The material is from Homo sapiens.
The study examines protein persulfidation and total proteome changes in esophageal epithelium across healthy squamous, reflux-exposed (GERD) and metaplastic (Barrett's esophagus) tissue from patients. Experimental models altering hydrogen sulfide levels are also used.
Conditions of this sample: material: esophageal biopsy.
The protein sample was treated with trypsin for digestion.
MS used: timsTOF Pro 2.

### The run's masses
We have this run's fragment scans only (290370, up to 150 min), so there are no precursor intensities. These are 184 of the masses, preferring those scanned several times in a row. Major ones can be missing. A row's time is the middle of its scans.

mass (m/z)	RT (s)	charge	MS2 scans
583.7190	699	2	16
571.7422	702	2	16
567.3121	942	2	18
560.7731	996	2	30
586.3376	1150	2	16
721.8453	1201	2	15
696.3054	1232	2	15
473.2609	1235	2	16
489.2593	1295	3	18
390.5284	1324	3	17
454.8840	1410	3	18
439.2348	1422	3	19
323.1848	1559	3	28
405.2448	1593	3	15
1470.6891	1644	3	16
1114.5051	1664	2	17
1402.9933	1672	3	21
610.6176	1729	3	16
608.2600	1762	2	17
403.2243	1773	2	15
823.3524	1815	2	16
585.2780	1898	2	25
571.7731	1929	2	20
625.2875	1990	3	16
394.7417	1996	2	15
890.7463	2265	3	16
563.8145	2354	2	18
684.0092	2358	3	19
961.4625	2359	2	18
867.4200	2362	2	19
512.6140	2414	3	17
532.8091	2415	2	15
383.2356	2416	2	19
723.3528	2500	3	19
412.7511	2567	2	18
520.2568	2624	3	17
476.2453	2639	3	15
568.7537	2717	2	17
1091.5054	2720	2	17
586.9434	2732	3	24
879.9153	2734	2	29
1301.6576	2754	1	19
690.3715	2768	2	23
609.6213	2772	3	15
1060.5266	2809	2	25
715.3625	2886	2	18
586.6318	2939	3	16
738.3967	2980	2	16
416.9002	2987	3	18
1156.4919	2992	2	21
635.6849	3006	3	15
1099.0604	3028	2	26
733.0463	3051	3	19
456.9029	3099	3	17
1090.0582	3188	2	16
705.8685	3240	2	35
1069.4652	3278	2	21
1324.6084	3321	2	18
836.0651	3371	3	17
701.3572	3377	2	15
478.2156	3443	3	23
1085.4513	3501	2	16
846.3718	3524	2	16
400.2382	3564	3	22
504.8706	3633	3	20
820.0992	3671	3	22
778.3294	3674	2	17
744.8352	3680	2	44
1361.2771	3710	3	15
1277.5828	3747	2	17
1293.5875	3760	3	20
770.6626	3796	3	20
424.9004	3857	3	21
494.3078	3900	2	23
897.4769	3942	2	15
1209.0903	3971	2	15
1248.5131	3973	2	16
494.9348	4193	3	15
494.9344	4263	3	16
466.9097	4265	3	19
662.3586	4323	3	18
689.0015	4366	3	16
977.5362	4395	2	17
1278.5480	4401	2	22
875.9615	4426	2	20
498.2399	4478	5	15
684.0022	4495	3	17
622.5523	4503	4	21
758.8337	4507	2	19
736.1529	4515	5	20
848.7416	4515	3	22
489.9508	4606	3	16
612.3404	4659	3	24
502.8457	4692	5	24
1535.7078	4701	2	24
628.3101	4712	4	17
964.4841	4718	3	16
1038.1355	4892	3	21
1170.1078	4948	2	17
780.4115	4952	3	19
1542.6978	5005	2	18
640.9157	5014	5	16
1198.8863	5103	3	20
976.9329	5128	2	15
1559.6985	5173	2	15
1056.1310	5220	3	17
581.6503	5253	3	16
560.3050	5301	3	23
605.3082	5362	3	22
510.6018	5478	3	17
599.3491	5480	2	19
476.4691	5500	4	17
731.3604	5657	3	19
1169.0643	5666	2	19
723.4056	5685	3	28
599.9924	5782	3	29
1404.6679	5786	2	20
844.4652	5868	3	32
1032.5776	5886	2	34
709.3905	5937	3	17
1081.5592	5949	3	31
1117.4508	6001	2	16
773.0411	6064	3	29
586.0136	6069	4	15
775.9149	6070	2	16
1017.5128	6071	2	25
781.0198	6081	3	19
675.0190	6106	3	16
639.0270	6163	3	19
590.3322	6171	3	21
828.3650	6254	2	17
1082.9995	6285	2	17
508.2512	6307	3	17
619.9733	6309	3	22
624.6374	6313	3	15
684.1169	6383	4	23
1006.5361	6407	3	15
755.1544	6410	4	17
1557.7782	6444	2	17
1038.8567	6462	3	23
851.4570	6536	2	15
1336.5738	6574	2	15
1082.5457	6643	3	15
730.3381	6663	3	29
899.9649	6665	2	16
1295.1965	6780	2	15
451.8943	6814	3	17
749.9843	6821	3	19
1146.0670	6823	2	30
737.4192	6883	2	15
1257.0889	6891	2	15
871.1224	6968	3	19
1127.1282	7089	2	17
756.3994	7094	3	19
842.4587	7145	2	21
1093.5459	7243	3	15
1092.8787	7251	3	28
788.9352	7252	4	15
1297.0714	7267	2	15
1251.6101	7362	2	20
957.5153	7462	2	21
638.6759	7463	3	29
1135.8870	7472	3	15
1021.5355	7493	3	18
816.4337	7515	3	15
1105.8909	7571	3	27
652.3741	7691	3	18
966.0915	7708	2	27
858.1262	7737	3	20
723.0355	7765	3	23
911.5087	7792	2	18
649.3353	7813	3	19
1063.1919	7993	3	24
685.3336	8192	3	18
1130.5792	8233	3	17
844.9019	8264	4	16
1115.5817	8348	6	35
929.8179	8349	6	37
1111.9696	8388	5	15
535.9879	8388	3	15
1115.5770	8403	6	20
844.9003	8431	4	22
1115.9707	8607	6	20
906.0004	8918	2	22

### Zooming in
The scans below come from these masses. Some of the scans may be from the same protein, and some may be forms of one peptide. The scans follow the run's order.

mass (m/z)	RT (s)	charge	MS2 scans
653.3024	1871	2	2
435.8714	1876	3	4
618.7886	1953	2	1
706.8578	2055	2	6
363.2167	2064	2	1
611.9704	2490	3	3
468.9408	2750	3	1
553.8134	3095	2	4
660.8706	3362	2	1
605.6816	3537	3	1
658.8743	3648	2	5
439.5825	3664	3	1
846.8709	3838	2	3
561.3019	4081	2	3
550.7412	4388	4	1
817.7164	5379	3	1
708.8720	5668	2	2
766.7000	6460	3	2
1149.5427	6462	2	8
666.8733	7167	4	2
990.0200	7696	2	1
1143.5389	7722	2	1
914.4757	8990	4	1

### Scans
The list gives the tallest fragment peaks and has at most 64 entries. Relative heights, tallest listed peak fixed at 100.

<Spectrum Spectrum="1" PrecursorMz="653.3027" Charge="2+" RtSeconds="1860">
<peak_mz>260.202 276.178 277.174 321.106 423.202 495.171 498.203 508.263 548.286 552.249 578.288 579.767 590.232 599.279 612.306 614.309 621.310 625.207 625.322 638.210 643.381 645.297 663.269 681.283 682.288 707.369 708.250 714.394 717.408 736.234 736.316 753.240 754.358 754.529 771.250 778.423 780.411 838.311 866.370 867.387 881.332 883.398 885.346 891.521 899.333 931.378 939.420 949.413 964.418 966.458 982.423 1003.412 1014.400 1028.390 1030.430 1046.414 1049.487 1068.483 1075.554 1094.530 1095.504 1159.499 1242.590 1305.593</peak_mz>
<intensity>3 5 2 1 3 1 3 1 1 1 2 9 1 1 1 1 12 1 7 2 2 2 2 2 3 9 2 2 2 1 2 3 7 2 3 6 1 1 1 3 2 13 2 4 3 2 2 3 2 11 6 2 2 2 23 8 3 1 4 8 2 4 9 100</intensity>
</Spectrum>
First choice: FKM(+15.99)EESYDLK
Estimated probability: 0.99
Peak assignments: 260.202 y2; 423.202 b3; 495.171 int(ESYD); 552.249 b4; 579.767 y9(2+); 625.322 y5; 663.269 b5-H2O; 681.283 b5; 754.358 y6; 866.370 y7-NH3; 867.387 b7-CH4SO; 883.398 y7; 931.378 b7; 1028.390 b8-H2O; 1030.430 y8; 1046.414 b8; 1094.530 y9-CH4SO; 1159.499 b9; 1305.593 precursor

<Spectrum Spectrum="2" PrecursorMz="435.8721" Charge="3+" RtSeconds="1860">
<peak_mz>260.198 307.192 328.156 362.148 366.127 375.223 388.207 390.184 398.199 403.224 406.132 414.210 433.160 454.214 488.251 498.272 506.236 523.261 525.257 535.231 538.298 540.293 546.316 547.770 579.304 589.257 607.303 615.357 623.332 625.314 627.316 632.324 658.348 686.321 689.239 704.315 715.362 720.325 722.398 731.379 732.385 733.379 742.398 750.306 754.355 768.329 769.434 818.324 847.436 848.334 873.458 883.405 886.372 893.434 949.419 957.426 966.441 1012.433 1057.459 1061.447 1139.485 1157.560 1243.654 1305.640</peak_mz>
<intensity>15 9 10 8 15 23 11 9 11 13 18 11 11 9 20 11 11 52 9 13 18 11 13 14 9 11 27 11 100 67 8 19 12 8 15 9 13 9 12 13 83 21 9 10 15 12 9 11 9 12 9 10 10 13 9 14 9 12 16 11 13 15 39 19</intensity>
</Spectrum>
The same neutral mass as scan 1, at another charge and at about the same time. Shared peaks include scan 1's y2, y5, y6 and y7.
First choice: FKM(+15.99)EESYDLK
Estimated probability: 0.99
Peak assignments: 260.198 y2; 375.223 y3; 488.251 b4-CH4SO; 535.231 b4-NH3; 607.303 y5-H2O; 625.314 y5; 750.306 b6-H2O; 754.355 y6; 768.329 b6; 883.405 y7; 966.441 y8-CH4SO; 1012.433 y8-H2O

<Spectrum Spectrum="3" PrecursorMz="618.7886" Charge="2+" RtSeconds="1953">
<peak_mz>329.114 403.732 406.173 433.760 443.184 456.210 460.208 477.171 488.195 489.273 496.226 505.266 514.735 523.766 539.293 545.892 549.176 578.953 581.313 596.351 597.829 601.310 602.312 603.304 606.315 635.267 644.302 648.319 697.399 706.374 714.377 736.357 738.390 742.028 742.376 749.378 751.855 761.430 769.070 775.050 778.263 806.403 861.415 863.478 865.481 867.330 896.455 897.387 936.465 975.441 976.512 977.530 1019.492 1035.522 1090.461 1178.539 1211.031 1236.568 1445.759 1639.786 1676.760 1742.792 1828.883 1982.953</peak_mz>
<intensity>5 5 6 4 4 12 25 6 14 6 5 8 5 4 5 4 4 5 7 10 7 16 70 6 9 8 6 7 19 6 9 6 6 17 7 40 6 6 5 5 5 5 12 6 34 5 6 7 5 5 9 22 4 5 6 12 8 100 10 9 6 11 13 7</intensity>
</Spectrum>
First choice: SGDDLFPKDDK
Estimated probability: 0.99
Peak assignments: 456.210 int(PKDD); 488.195 b5; 505.266 y4; 602.312 y5; 635.267 b6; 749.378 y6; 975.441 b9; 1090.461 b10; 1236.568 precursor

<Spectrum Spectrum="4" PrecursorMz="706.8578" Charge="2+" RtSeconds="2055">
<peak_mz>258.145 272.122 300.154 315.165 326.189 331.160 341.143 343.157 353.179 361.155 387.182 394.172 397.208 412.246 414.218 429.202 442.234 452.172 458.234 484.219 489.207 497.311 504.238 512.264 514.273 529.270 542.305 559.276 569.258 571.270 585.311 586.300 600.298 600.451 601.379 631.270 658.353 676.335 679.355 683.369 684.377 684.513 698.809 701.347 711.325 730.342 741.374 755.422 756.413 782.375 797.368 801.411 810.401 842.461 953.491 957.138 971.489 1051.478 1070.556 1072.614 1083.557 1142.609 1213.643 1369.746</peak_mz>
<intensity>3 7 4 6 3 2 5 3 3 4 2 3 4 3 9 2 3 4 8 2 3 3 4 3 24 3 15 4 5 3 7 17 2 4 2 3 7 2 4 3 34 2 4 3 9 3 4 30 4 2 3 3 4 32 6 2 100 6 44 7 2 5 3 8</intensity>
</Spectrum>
First choice: AEAAVESAVAGPQGR
Estimated probability: 0.99
Peak assignments: 258.145 int(SAV); 272.122 b3; 300.154 int(AVE); 315.165 a4; 343.157 b4; 442.234 b5; 514.273 y5; 571.270 b6; 585.311 y6; 684.377 y7; 711.325 b8-H2O; 755.422 y8; 810.401 b9-H2O; 842.461 y9; 953.491 y10-H2O; 971.489 y10; 1070.556 y11

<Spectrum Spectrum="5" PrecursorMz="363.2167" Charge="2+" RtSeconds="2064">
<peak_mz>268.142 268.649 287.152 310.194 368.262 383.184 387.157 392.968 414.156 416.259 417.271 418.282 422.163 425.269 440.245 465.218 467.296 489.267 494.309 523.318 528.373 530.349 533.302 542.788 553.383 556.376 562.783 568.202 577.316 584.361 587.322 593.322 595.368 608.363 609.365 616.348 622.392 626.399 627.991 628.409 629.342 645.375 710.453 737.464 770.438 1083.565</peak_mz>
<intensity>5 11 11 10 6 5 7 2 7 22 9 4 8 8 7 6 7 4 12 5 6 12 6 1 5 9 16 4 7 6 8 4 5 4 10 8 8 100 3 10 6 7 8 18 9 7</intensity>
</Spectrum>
First choice: no reliable match

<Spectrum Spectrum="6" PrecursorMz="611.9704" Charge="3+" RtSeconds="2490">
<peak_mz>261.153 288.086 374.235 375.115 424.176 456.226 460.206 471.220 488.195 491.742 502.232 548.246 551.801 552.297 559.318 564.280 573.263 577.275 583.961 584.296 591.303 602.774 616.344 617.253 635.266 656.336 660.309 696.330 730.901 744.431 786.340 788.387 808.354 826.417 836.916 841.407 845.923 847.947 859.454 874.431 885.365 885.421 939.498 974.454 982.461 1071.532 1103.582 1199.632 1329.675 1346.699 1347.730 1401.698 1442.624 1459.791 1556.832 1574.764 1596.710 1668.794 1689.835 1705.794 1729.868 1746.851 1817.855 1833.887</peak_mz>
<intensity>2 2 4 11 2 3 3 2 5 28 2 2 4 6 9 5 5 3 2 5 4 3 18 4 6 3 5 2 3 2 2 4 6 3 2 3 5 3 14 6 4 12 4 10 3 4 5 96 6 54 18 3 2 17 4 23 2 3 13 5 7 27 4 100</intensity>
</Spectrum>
Against scan 3, this peptide measures about 597.33 Da heavier. The peaks in common include that scan's b5 and b6. Moved by the same mass: that scan's y5 to 1199.632 (y12 here), y6 to 1346.699 (y13 here).
First choice: SGDDLFPKDDKGNAIGGK
Estimated probability: 0.99
Peak assignments: 261.153 y3; 374.235 y4; 375.115 b4; 488.195 b5; 551.801 y11(2+); 559.318 y6; 591.303 y12-H2O(2+); 616.344 y7; 617.253 b6-H2O; 635.266 b6; 744.431 y8; 836.916 y16-NH3(2+); 859.454 y9; 1199.632 y12; 1329.675 y13-NH3; 1346.699 y13; 1442.624 b14-H2O; 1459.791 y14; 1556.832 y15-H2O; 1689.835 y16; 1729.868 y17-NH3; 1746.851 y17; 1833.887 precursor

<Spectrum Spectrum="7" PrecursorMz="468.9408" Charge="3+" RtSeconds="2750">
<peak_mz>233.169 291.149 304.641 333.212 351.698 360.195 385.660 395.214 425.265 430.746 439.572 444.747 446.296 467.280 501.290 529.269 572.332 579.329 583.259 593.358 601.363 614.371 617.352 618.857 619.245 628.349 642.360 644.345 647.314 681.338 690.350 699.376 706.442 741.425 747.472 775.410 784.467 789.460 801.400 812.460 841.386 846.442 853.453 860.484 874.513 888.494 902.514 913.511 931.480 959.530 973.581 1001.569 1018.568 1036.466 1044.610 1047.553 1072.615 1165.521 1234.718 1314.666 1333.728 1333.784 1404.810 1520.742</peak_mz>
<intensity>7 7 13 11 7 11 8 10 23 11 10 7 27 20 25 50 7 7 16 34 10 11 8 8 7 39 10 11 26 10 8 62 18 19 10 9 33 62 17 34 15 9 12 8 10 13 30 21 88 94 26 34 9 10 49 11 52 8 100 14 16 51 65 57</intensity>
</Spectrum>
First choice: AVKREDLFIVSK
Estimated probability: 0.99
Peak assignments: 333.212 y3; 446.296 y4; 529.269 int(KRED); 593.358 y5; 699.376 b6; 706.442 y6; 784.467 a7; 812.460 b7; 959.530 b8; 1044.610 a9; 1072.615 b9; 1234.718 y10; 1333.784 y11; 1404.810 precursor

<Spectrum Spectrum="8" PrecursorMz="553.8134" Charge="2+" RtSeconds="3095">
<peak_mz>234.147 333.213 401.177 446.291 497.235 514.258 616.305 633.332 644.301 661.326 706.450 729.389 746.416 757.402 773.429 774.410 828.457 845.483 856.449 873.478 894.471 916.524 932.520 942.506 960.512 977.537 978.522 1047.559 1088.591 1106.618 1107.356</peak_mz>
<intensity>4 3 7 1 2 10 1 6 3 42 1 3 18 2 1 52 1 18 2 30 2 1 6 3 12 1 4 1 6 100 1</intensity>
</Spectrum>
Relative to scan 7, this peptide measures about 298.19 Da lighter. The peaks in common include that scan's y3, y4 and y6. Shifted by that mass: scan 7's b6 to 401.177 (b3 here), b8 to 661.326 (b5 here), b9 to 774.410 (b6 here).
First choice: REDLFIVSK
Estimated probability: 0.99
Peak assignments: 234.147 y2; 333.213 y3; 401.177 b3; 446.291 y4; 497.235 b4-NH3; 514.258 b4; 633.332 a5; 644.301 b5-NH3; 661.326 b5; 706.450 y6; 746.416 a6; 774.410 b6; 845.483 a7; 856.449 b7-NH3; 873.478 b7; 932.520 y8-H2O; 942.506 b8-H2O; 960.512 b8; 1106.618 precursor

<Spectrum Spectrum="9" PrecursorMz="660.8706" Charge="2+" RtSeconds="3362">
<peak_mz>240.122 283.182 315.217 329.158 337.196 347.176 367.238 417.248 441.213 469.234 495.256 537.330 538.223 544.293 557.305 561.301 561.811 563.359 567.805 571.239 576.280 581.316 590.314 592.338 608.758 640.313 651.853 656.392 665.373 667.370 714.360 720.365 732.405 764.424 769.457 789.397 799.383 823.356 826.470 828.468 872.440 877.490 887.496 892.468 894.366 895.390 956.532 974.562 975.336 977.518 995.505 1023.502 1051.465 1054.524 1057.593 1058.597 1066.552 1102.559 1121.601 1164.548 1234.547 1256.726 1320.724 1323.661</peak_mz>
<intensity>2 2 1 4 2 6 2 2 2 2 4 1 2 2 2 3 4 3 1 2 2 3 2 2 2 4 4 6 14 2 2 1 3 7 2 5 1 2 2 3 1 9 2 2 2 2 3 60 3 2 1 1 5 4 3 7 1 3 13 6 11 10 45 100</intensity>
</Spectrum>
First choice: unknown

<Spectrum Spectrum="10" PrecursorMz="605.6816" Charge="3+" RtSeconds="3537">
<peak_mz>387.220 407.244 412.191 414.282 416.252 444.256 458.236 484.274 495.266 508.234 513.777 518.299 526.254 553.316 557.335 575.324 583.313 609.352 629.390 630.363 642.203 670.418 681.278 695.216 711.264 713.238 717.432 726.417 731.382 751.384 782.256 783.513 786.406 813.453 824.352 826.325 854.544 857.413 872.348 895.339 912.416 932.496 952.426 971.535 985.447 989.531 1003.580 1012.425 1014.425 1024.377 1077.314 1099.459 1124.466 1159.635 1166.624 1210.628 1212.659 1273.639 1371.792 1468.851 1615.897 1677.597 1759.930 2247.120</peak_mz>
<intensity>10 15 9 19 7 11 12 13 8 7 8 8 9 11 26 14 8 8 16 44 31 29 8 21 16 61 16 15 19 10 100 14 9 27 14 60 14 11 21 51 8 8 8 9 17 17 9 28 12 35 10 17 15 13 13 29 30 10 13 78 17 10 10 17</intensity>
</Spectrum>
First choice: AKM(+15.99)PIVGLGTW(+15.99)KSPLGK
Estimated probability: 0.35
Peak assignments: 484.274 y5-NH3; 495.266 y9(2+); 629.390 y6; 726.417 y14-NH3(2+); 813.453 y7-H2O; 932.496 y8; 971.535 y9-H2O; 989.531 y9; 1159.635 y11; 1371.792 y13; 1468.851 y14; 1615.897 y15

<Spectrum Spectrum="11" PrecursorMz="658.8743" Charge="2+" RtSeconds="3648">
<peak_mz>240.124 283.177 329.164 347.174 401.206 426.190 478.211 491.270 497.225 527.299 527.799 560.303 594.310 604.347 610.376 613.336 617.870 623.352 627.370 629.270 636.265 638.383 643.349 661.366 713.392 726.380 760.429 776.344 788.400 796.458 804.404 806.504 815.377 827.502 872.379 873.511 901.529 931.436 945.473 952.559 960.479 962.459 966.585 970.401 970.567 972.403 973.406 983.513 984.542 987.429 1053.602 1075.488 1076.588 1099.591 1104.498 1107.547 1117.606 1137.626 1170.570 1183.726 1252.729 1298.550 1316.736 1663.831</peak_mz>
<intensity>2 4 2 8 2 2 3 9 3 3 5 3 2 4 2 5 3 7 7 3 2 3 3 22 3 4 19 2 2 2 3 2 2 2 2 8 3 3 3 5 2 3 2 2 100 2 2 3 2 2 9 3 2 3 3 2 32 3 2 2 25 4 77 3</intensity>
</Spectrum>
First choice: AKM(+15.99)PIVGLGTWK
Estimated probability: 0.99
Peak assignments: 283.177 b3-CH4SO; 329.164 b3-H2O; 347.174 b3; 491.270 y4; 604.347 y5; 623.352 y11(2+); 643.349 y6-H2O; 661.366 y6; 713.392 b7; 760.429 y7; 873.511 y8; 952.559 y9-H2O; 970.567 y9; 984.542 b10; 1053.602 y10-CH4SO; 1099.591 y10-H2O; 1117.606 y10; 1316.736 precursor

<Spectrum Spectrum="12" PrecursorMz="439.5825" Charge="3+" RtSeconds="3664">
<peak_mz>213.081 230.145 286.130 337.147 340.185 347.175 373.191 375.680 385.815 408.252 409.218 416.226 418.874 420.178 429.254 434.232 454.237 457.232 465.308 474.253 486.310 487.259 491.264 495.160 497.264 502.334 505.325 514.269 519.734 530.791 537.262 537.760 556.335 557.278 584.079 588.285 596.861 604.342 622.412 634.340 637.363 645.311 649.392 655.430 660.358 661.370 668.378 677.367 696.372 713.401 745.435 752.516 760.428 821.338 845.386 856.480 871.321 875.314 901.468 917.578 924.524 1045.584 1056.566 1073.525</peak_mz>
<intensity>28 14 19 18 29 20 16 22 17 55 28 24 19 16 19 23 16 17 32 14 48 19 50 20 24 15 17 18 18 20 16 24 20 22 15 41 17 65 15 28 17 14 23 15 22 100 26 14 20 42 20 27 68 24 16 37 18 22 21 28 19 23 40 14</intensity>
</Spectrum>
The same neutral mass as scan 11, in a different charge state and at about the same time. Recurring here: that scan's b3, b7, y4, y5, y6 and y7.
First choice: AKM(+15.99)PIVGLGTWK
Estimated probability: 0.99
Peak assignments: 347.175 b3; 373.191 int(KM(+15.99)P); 416.226 y3-H2O; 434.232 y3; 491.264 y4; 604.342 y5; 661.370 y6; 696.372 b7-NH3; 713.401 b7; 760.428 y7; 856.480 y8-NH3

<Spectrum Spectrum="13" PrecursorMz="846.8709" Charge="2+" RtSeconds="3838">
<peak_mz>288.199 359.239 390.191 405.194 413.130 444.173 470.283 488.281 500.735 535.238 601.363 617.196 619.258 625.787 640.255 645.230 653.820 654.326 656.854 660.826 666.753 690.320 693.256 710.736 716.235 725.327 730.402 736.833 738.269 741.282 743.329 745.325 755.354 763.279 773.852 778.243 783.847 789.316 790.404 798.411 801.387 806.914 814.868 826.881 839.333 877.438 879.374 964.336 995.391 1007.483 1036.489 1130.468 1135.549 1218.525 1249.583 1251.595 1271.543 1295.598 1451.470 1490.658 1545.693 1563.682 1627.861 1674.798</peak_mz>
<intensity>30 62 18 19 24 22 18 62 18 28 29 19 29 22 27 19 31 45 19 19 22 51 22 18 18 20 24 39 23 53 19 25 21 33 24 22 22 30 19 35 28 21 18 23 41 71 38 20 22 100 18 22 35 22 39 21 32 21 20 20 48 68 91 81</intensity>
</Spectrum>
First choice: (+42.01)-SANEDQEM(+15.99)ELEALR
Estimated probability: 0.99
Peak assignments: 288.199 y2; 359.239 y3; 444.173 b4; 488.281 y4; 601.363 y5; 730.402 y6; 814.868 precursor-CH4SO(2+); 877.438 y7; 1249.583 y10; 1545.693 y13-H2O; 1563.682 y13

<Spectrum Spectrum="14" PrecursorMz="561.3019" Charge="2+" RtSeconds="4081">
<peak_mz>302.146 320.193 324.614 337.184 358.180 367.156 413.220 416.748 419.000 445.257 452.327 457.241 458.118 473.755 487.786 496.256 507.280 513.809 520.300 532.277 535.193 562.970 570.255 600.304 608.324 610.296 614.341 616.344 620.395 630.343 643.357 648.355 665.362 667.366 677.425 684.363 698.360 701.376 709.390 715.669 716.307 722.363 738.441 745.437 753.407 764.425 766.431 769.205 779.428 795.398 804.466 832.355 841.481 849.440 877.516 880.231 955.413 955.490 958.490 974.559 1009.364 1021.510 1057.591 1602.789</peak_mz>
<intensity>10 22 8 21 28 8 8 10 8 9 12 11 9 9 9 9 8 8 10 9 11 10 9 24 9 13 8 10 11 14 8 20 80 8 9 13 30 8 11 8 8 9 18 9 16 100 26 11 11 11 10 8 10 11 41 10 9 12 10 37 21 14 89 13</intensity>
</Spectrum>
First choice: M(+15.99)PIVGLGTW(+3.99)K
Estimated probability: 0.90
Peak assignments: 337.184 y2; 358.180 b3; 457.241 b4; 487.786 y9(2+); 496.256 b5-H2O; 665.362 y6; 684.363 b7; 764.425 y7; 877.516 y8; 974.559 y9

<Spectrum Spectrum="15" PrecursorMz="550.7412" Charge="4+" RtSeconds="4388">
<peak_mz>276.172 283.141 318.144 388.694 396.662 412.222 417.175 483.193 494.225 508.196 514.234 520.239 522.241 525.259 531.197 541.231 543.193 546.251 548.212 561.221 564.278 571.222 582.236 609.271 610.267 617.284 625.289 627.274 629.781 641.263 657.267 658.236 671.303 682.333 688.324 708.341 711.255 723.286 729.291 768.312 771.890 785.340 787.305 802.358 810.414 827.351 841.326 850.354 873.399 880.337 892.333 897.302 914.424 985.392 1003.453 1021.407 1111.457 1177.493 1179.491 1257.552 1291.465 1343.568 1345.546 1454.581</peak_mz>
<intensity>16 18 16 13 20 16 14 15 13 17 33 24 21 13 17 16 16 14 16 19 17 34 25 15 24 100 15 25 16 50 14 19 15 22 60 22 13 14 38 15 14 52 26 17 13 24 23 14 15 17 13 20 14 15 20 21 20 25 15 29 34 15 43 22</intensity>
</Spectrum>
First choice: FYQTSVESTDFANAPEESR, carrying a sodium ion in place of a proton (+21.982 Da) at an undetermined site
Estimated probability: 0.40
Peak assignments: 283.141 a2; 520.239 y4; 522.241 b4-H2O; 609.271 b5-H2O; 617.284 y5; 627.274 b5; 629.781 y11(2+); 671.303 y6-NH3; 688.324 y6; 708.341 b6-H2O; 729.291 y13-NH3(2+); 785.340 y7-NH3; 802.358 y7; 873.399 y8; 1003.453 y9-NH3; 1345.546 y12

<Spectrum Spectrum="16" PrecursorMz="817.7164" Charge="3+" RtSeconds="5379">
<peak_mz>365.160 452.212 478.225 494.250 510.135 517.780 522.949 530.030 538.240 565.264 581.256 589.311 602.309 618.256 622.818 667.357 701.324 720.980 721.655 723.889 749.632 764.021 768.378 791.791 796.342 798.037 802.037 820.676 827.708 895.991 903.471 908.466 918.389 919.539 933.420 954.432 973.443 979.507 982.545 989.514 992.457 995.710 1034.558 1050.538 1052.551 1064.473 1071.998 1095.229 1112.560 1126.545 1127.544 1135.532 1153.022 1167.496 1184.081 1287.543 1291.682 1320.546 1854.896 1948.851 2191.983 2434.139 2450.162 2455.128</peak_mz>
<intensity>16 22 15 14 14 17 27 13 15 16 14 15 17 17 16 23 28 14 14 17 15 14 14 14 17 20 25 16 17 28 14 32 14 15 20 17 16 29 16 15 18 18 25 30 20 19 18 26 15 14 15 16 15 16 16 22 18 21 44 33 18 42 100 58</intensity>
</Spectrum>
First choice: QAADQM(+15.99)KNQEQLAAELAEFTAK
Estimated probability: 0.90
Peak assignments: 701.324 b12(2+); 908.466 y8; 979.507 y9; 1050.538 y10; 1126.545 y20(2+); 1153.022 b21(2+); 1291.682 y12

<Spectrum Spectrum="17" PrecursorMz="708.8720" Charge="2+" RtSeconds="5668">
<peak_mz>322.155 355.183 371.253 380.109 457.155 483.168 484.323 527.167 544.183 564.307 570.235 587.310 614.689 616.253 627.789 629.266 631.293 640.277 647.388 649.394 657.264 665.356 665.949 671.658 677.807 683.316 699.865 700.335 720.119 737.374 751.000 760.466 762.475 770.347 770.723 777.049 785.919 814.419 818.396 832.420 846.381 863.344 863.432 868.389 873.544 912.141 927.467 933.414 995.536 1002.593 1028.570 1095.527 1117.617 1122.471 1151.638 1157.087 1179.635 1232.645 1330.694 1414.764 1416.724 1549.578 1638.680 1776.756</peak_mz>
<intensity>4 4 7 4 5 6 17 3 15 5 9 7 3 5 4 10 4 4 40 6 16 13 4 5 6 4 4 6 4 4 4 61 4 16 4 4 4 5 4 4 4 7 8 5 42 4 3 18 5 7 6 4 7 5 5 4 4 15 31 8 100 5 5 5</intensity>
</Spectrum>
First choice: SPDDELLYLPVR
Estimated probability: 0.99
Peak assignments: 457.155 int(PDDE); 484.323 y4; 544.183 b5; 570.235 int(PDDEL); 647.388 y5; 657.264 b6; 665.356 y11(2+); 683.316 int(PDDELL); 699.865 precursor-H2O(2+); 760.466 y6; 770.347 b7; 873.544 y7; 933.414 b8; 1002.593 y8; 1117.617 y9; 1232.645 y10; 1416.724 precursor

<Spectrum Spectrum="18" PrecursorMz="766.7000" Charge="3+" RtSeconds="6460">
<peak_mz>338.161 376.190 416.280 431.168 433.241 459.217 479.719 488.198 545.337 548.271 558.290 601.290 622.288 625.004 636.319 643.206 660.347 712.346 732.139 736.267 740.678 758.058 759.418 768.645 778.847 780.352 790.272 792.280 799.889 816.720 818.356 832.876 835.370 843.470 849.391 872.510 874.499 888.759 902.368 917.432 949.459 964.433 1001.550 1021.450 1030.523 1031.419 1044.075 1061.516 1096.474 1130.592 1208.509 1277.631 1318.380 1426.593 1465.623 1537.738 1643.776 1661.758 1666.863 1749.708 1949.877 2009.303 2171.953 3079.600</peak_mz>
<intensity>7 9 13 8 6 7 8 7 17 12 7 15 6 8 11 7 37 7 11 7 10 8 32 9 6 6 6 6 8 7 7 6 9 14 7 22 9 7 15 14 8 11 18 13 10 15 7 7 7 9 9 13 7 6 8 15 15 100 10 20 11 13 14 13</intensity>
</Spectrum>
First choice: ATFLDAW(+15.99)EAM(+15.99)EELVDEGLVK
Estimated probability: 0.70
Peak assignments: 416.280 y4; 433.241 b4; 545.337 y5; 548.271 b5; 601.290 b6-H2O; 660.347 y6; 759.418 y7; 872.510 y8; 1001.550 y9; 1021.450 b9; 1130.592 y10; 1277.631 y11; 1426.593 b12; 1661.758 y14-H2O

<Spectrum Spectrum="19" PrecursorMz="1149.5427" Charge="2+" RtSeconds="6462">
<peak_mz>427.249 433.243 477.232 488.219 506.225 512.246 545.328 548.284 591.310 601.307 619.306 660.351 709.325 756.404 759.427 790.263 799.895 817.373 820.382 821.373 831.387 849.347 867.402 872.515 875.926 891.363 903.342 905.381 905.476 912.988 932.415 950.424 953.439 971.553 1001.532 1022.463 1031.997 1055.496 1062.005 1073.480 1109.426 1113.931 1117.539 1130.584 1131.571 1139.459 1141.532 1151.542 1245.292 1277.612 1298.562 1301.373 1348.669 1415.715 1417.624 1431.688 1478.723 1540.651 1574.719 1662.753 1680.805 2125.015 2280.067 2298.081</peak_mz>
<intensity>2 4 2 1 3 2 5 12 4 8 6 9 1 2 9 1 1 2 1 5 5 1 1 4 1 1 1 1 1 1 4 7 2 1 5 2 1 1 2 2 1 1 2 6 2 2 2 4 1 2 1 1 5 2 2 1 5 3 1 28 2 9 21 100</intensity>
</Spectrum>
First choice: ATFLDAW(+15.99)EAM(+15.99)EELVDEGLVK
Estimated probability: 0.90
Peak assignments: 433.243 b4; 477.232 int(TFLD); 545.328 y5; 591.310 a6; 601.307 b6-H2O; 619.306 b6; 660.351 y6; 759.427 y7; 821.373 b7; 831.387 y14-H2O(2+); 867.402 y15-NH3(2+); 872.515 y8; 875.926 y15(2+); 932.415 b8-H2O; 950.424 b8; 1001.532 y9; 1117.539 precursor-CH4SO(2+); 1130.584 y10; 1277.612 y11; 1348.669 y12; 1662.753 y14-NH3; 2298.081 precursor

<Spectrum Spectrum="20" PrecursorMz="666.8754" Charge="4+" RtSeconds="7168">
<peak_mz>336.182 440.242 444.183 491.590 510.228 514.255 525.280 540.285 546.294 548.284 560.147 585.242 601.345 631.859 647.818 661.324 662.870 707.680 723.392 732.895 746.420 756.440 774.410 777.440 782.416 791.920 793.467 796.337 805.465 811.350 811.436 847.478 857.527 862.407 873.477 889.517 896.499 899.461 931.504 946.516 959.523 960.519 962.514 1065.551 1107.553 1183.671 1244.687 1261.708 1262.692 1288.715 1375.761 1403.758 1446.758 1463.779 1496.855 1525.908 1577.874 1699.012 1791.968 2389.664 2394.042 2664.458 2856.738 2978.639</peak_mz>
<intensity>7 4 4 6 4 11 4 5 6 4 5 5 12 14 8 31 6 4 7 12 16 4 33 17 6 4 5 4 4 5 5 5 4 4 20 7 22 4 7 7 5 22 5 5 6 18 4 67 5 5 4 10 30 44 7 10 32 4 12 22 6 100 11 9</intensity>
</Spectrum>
First choice: REDLFIVSKLW(+15.99)PTFFERPLVR
Estimated probability: 0.40
Peak assignments: 514.255 b4; 601.345 b10(2+); 661.324 b5; 723.392 y11-H2O(2+); 746.420 a6; 774.410 b6; 873.477 b7; 896.499 y14(2+); 960.519 b8; 1183.671 b10-H2O; 1244.687 y10-NH3; 1261.708 y10; 1375.761 a11; 1403.758 b11; 1446.758 y11-NH3; 1463.779 y11; 1791.968 y14; 2664.458 precursor

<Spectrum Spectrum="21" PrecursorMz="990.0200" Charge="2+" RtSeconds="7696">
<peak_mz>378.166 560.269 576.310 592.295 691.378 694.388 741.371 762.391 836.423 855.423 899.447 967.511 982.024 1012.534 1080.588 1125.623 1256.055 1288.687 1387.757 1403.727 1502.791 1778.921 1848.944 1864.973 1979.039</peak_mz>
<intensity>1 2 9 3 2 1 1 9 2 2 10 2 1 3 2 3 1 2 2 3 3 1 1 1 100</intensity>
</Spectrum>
First choice: LSYLDVYLIHWPQGFK
Estimated probability: 0.99
Peak assignments: 378.166 int(DVY); 576.310 y5; 592.295 b5; 691.378 b6; 694.388 y11(2+); 762.391 y6; 836.423 b7-H2O; 899.447 y7; 967.511 b8; 1012.534 y8; 1080.588 b9; 1125.623 y9; 1288.687 y10; 1387.757 y11; 1403.727 b11; 1502.791 y12; 1778.921 y14; 1848.944 y15-NH3; 1979.039 precursor

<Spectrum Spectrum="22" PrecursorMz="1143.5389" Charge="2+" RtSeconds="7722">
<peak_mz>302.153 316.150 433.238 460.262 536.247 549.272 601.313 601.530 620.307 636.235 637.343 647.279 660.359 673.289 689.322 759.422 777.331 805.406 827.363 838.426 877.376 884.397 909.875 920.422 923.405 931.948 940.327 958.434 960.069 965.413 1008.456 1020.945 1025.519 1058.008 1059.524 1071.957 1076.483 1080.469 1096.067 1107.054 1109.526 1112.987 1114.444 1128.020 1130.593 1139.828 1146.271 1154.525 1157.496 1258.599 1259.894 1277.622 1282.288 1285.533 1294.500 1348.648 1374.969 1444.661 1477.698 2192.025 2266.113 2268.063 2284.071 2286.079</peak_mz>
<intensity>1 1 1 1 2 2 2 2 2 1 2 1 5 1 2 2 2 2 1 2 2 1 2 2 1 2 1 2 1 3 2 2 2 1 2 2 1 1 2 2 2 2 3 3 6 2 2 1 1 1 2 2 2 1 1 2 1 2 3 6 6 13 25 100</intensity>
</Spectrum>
First choice: ATFLDAW(+3.99)EAM(+15.99)EELVDEGLVK
Estimated probability: 0.40
Peak assignments: 302.153 b3-H2O; 433.238 b4; 660.359 y6; 759.422 y7; 920.422 b8-H2O; 1130.593 y10; 1277.622 y11; 1285.533 b11; 1348.648 y12; 1477.698 y13; 2286.079 precursor

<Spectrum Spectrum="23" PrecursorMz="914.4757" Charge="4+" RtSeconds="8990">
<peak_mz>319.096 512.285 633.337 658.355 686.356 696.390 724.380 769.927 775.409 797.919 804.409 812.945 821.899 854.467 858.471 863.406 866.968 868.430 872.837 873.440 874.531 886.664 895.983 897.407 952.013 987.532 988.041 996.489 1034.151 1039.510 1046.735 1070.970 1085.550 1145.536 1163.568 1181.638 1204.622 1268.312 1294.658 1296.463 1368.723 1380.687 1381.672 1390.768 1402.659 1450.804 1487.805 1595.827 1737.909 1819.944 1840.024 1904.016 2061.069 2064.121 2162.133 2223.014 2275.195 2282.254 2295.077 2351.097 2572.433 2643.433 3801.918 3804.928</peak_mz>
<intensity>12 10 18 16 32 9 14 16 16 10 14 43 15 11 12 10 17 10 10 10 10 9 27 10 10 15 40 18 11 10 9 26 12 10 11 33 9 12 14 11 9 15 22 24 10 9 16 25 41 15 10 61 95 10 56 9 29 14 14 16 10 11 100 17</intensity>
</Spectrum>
First choice: SKENNIFYSPISITSALGM(+15.99)VLLGAKDNTAQQISK
Estimated probability: 0.90
Peak assignments: 658.355 a6; 686.356 b6; 797.919 b14(2+); 866.968 y16(2+); 868.430 b16-NH3(2+); 952.013 y18(2+); 987.532 y19(2+); 996.489 b8; 1181.638 y23(2+); 1380.687 b12; 2061.069 y20; 2162.133 y21; 2275.195 y22; 2572.433 y25

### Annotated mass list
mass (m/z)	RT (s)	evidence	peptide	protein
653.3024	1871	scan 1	FKM(+15.99)EESYDLK	SERPINB4
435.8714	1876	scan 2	FKM(+15.99)EESYDLK	SERPINB4
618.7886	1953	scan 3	SGDDLFPKDDK	AKR1B10
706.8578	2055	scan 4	AEAAVESAVAGPQGR	SHPK
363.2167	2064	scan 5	unknown	-
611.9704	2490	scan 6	SGDDLFPKDDKGNAIGGK	AKR1B10
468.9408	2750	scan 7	AVKREDLFIVSK	AKR1B10
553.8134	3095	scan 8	REDLFIVSK	AKR1B10 (or a close relative)
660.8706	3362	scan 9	unknown	-
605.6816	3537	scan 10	AKM(+15.99)PIVGLGTW(+15.99)KSPLGK (only a guess)	AKR1B10, if the peptide is right
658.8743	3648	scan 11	AKM(+15.99)PIVGLGTWK	AKR1B10
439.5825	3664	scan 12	AKM(+15.99)PIVGLGTWK	AKR1B10
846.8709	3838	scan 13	(+42.01)-SANEDQEM(+15.99)ELEALR	RWDD4
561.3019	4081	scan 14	M(+15.99)PIVGLGTW(+3.99)K	AKR1B10
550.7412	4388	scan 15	FYQTSVESTDFANAPEESR plus a sodium ion in place of a proton (+21.982 Da), site not determined (only a guess)	SERPINB4, if the peptide is right
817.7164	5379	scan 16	QAADQM(+15.99)KNQEQLAAELAEFTAK	RDX
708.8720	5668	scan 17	SPDDELLYLPVR	TP63
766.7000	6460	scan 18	ATFLDAW(+15.99)EAM(+15.99)EELVDEGLVK (uncertain)	AKR1B10, if the peptide is right
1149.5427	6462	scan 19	ATFLDAW(+15.99)EAM(+15.99)EELVDEGLVK	AKR1B10
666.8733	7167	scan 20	REDLFIVSKLW(+15.99)PTFFERPLVR (only a guess)	AKR1B10, if the peptide is right
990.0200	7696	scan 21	LSYLDVYLIHWPQGFK	AKR1B10 (or a close relative)
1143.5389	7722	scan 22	ATFLDAW(+3.99)EAM(+15.99)EELVDEGLVK (only a guess)	AKR1B10, if the peptide is right
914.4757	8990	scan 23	SKENNIFYSPISITSALGM(+15.99)VLLGAKDNTAQQISK	SERPINB4

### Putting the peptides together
- Scans 1, 2 and 23: 2 peptides of Serpin B4 (SERPINB4, P48594). These scans cover residues 22-55 and 287-296 of its 390 residues. Scan 15 may belong here too.
- Scans 3, 6, 7, 8, 11, 12, 14, 19 and 21: 8 peptides of Aldo-keto reductase family 1 member B10 (AKR1B10, O60218). These scans cover residues 11-22, 67-78 and 102-155 of its 316 residues. 2 of the peptides could also come from a close relative. Scans 10, 18, 20 and 22 may belong here too.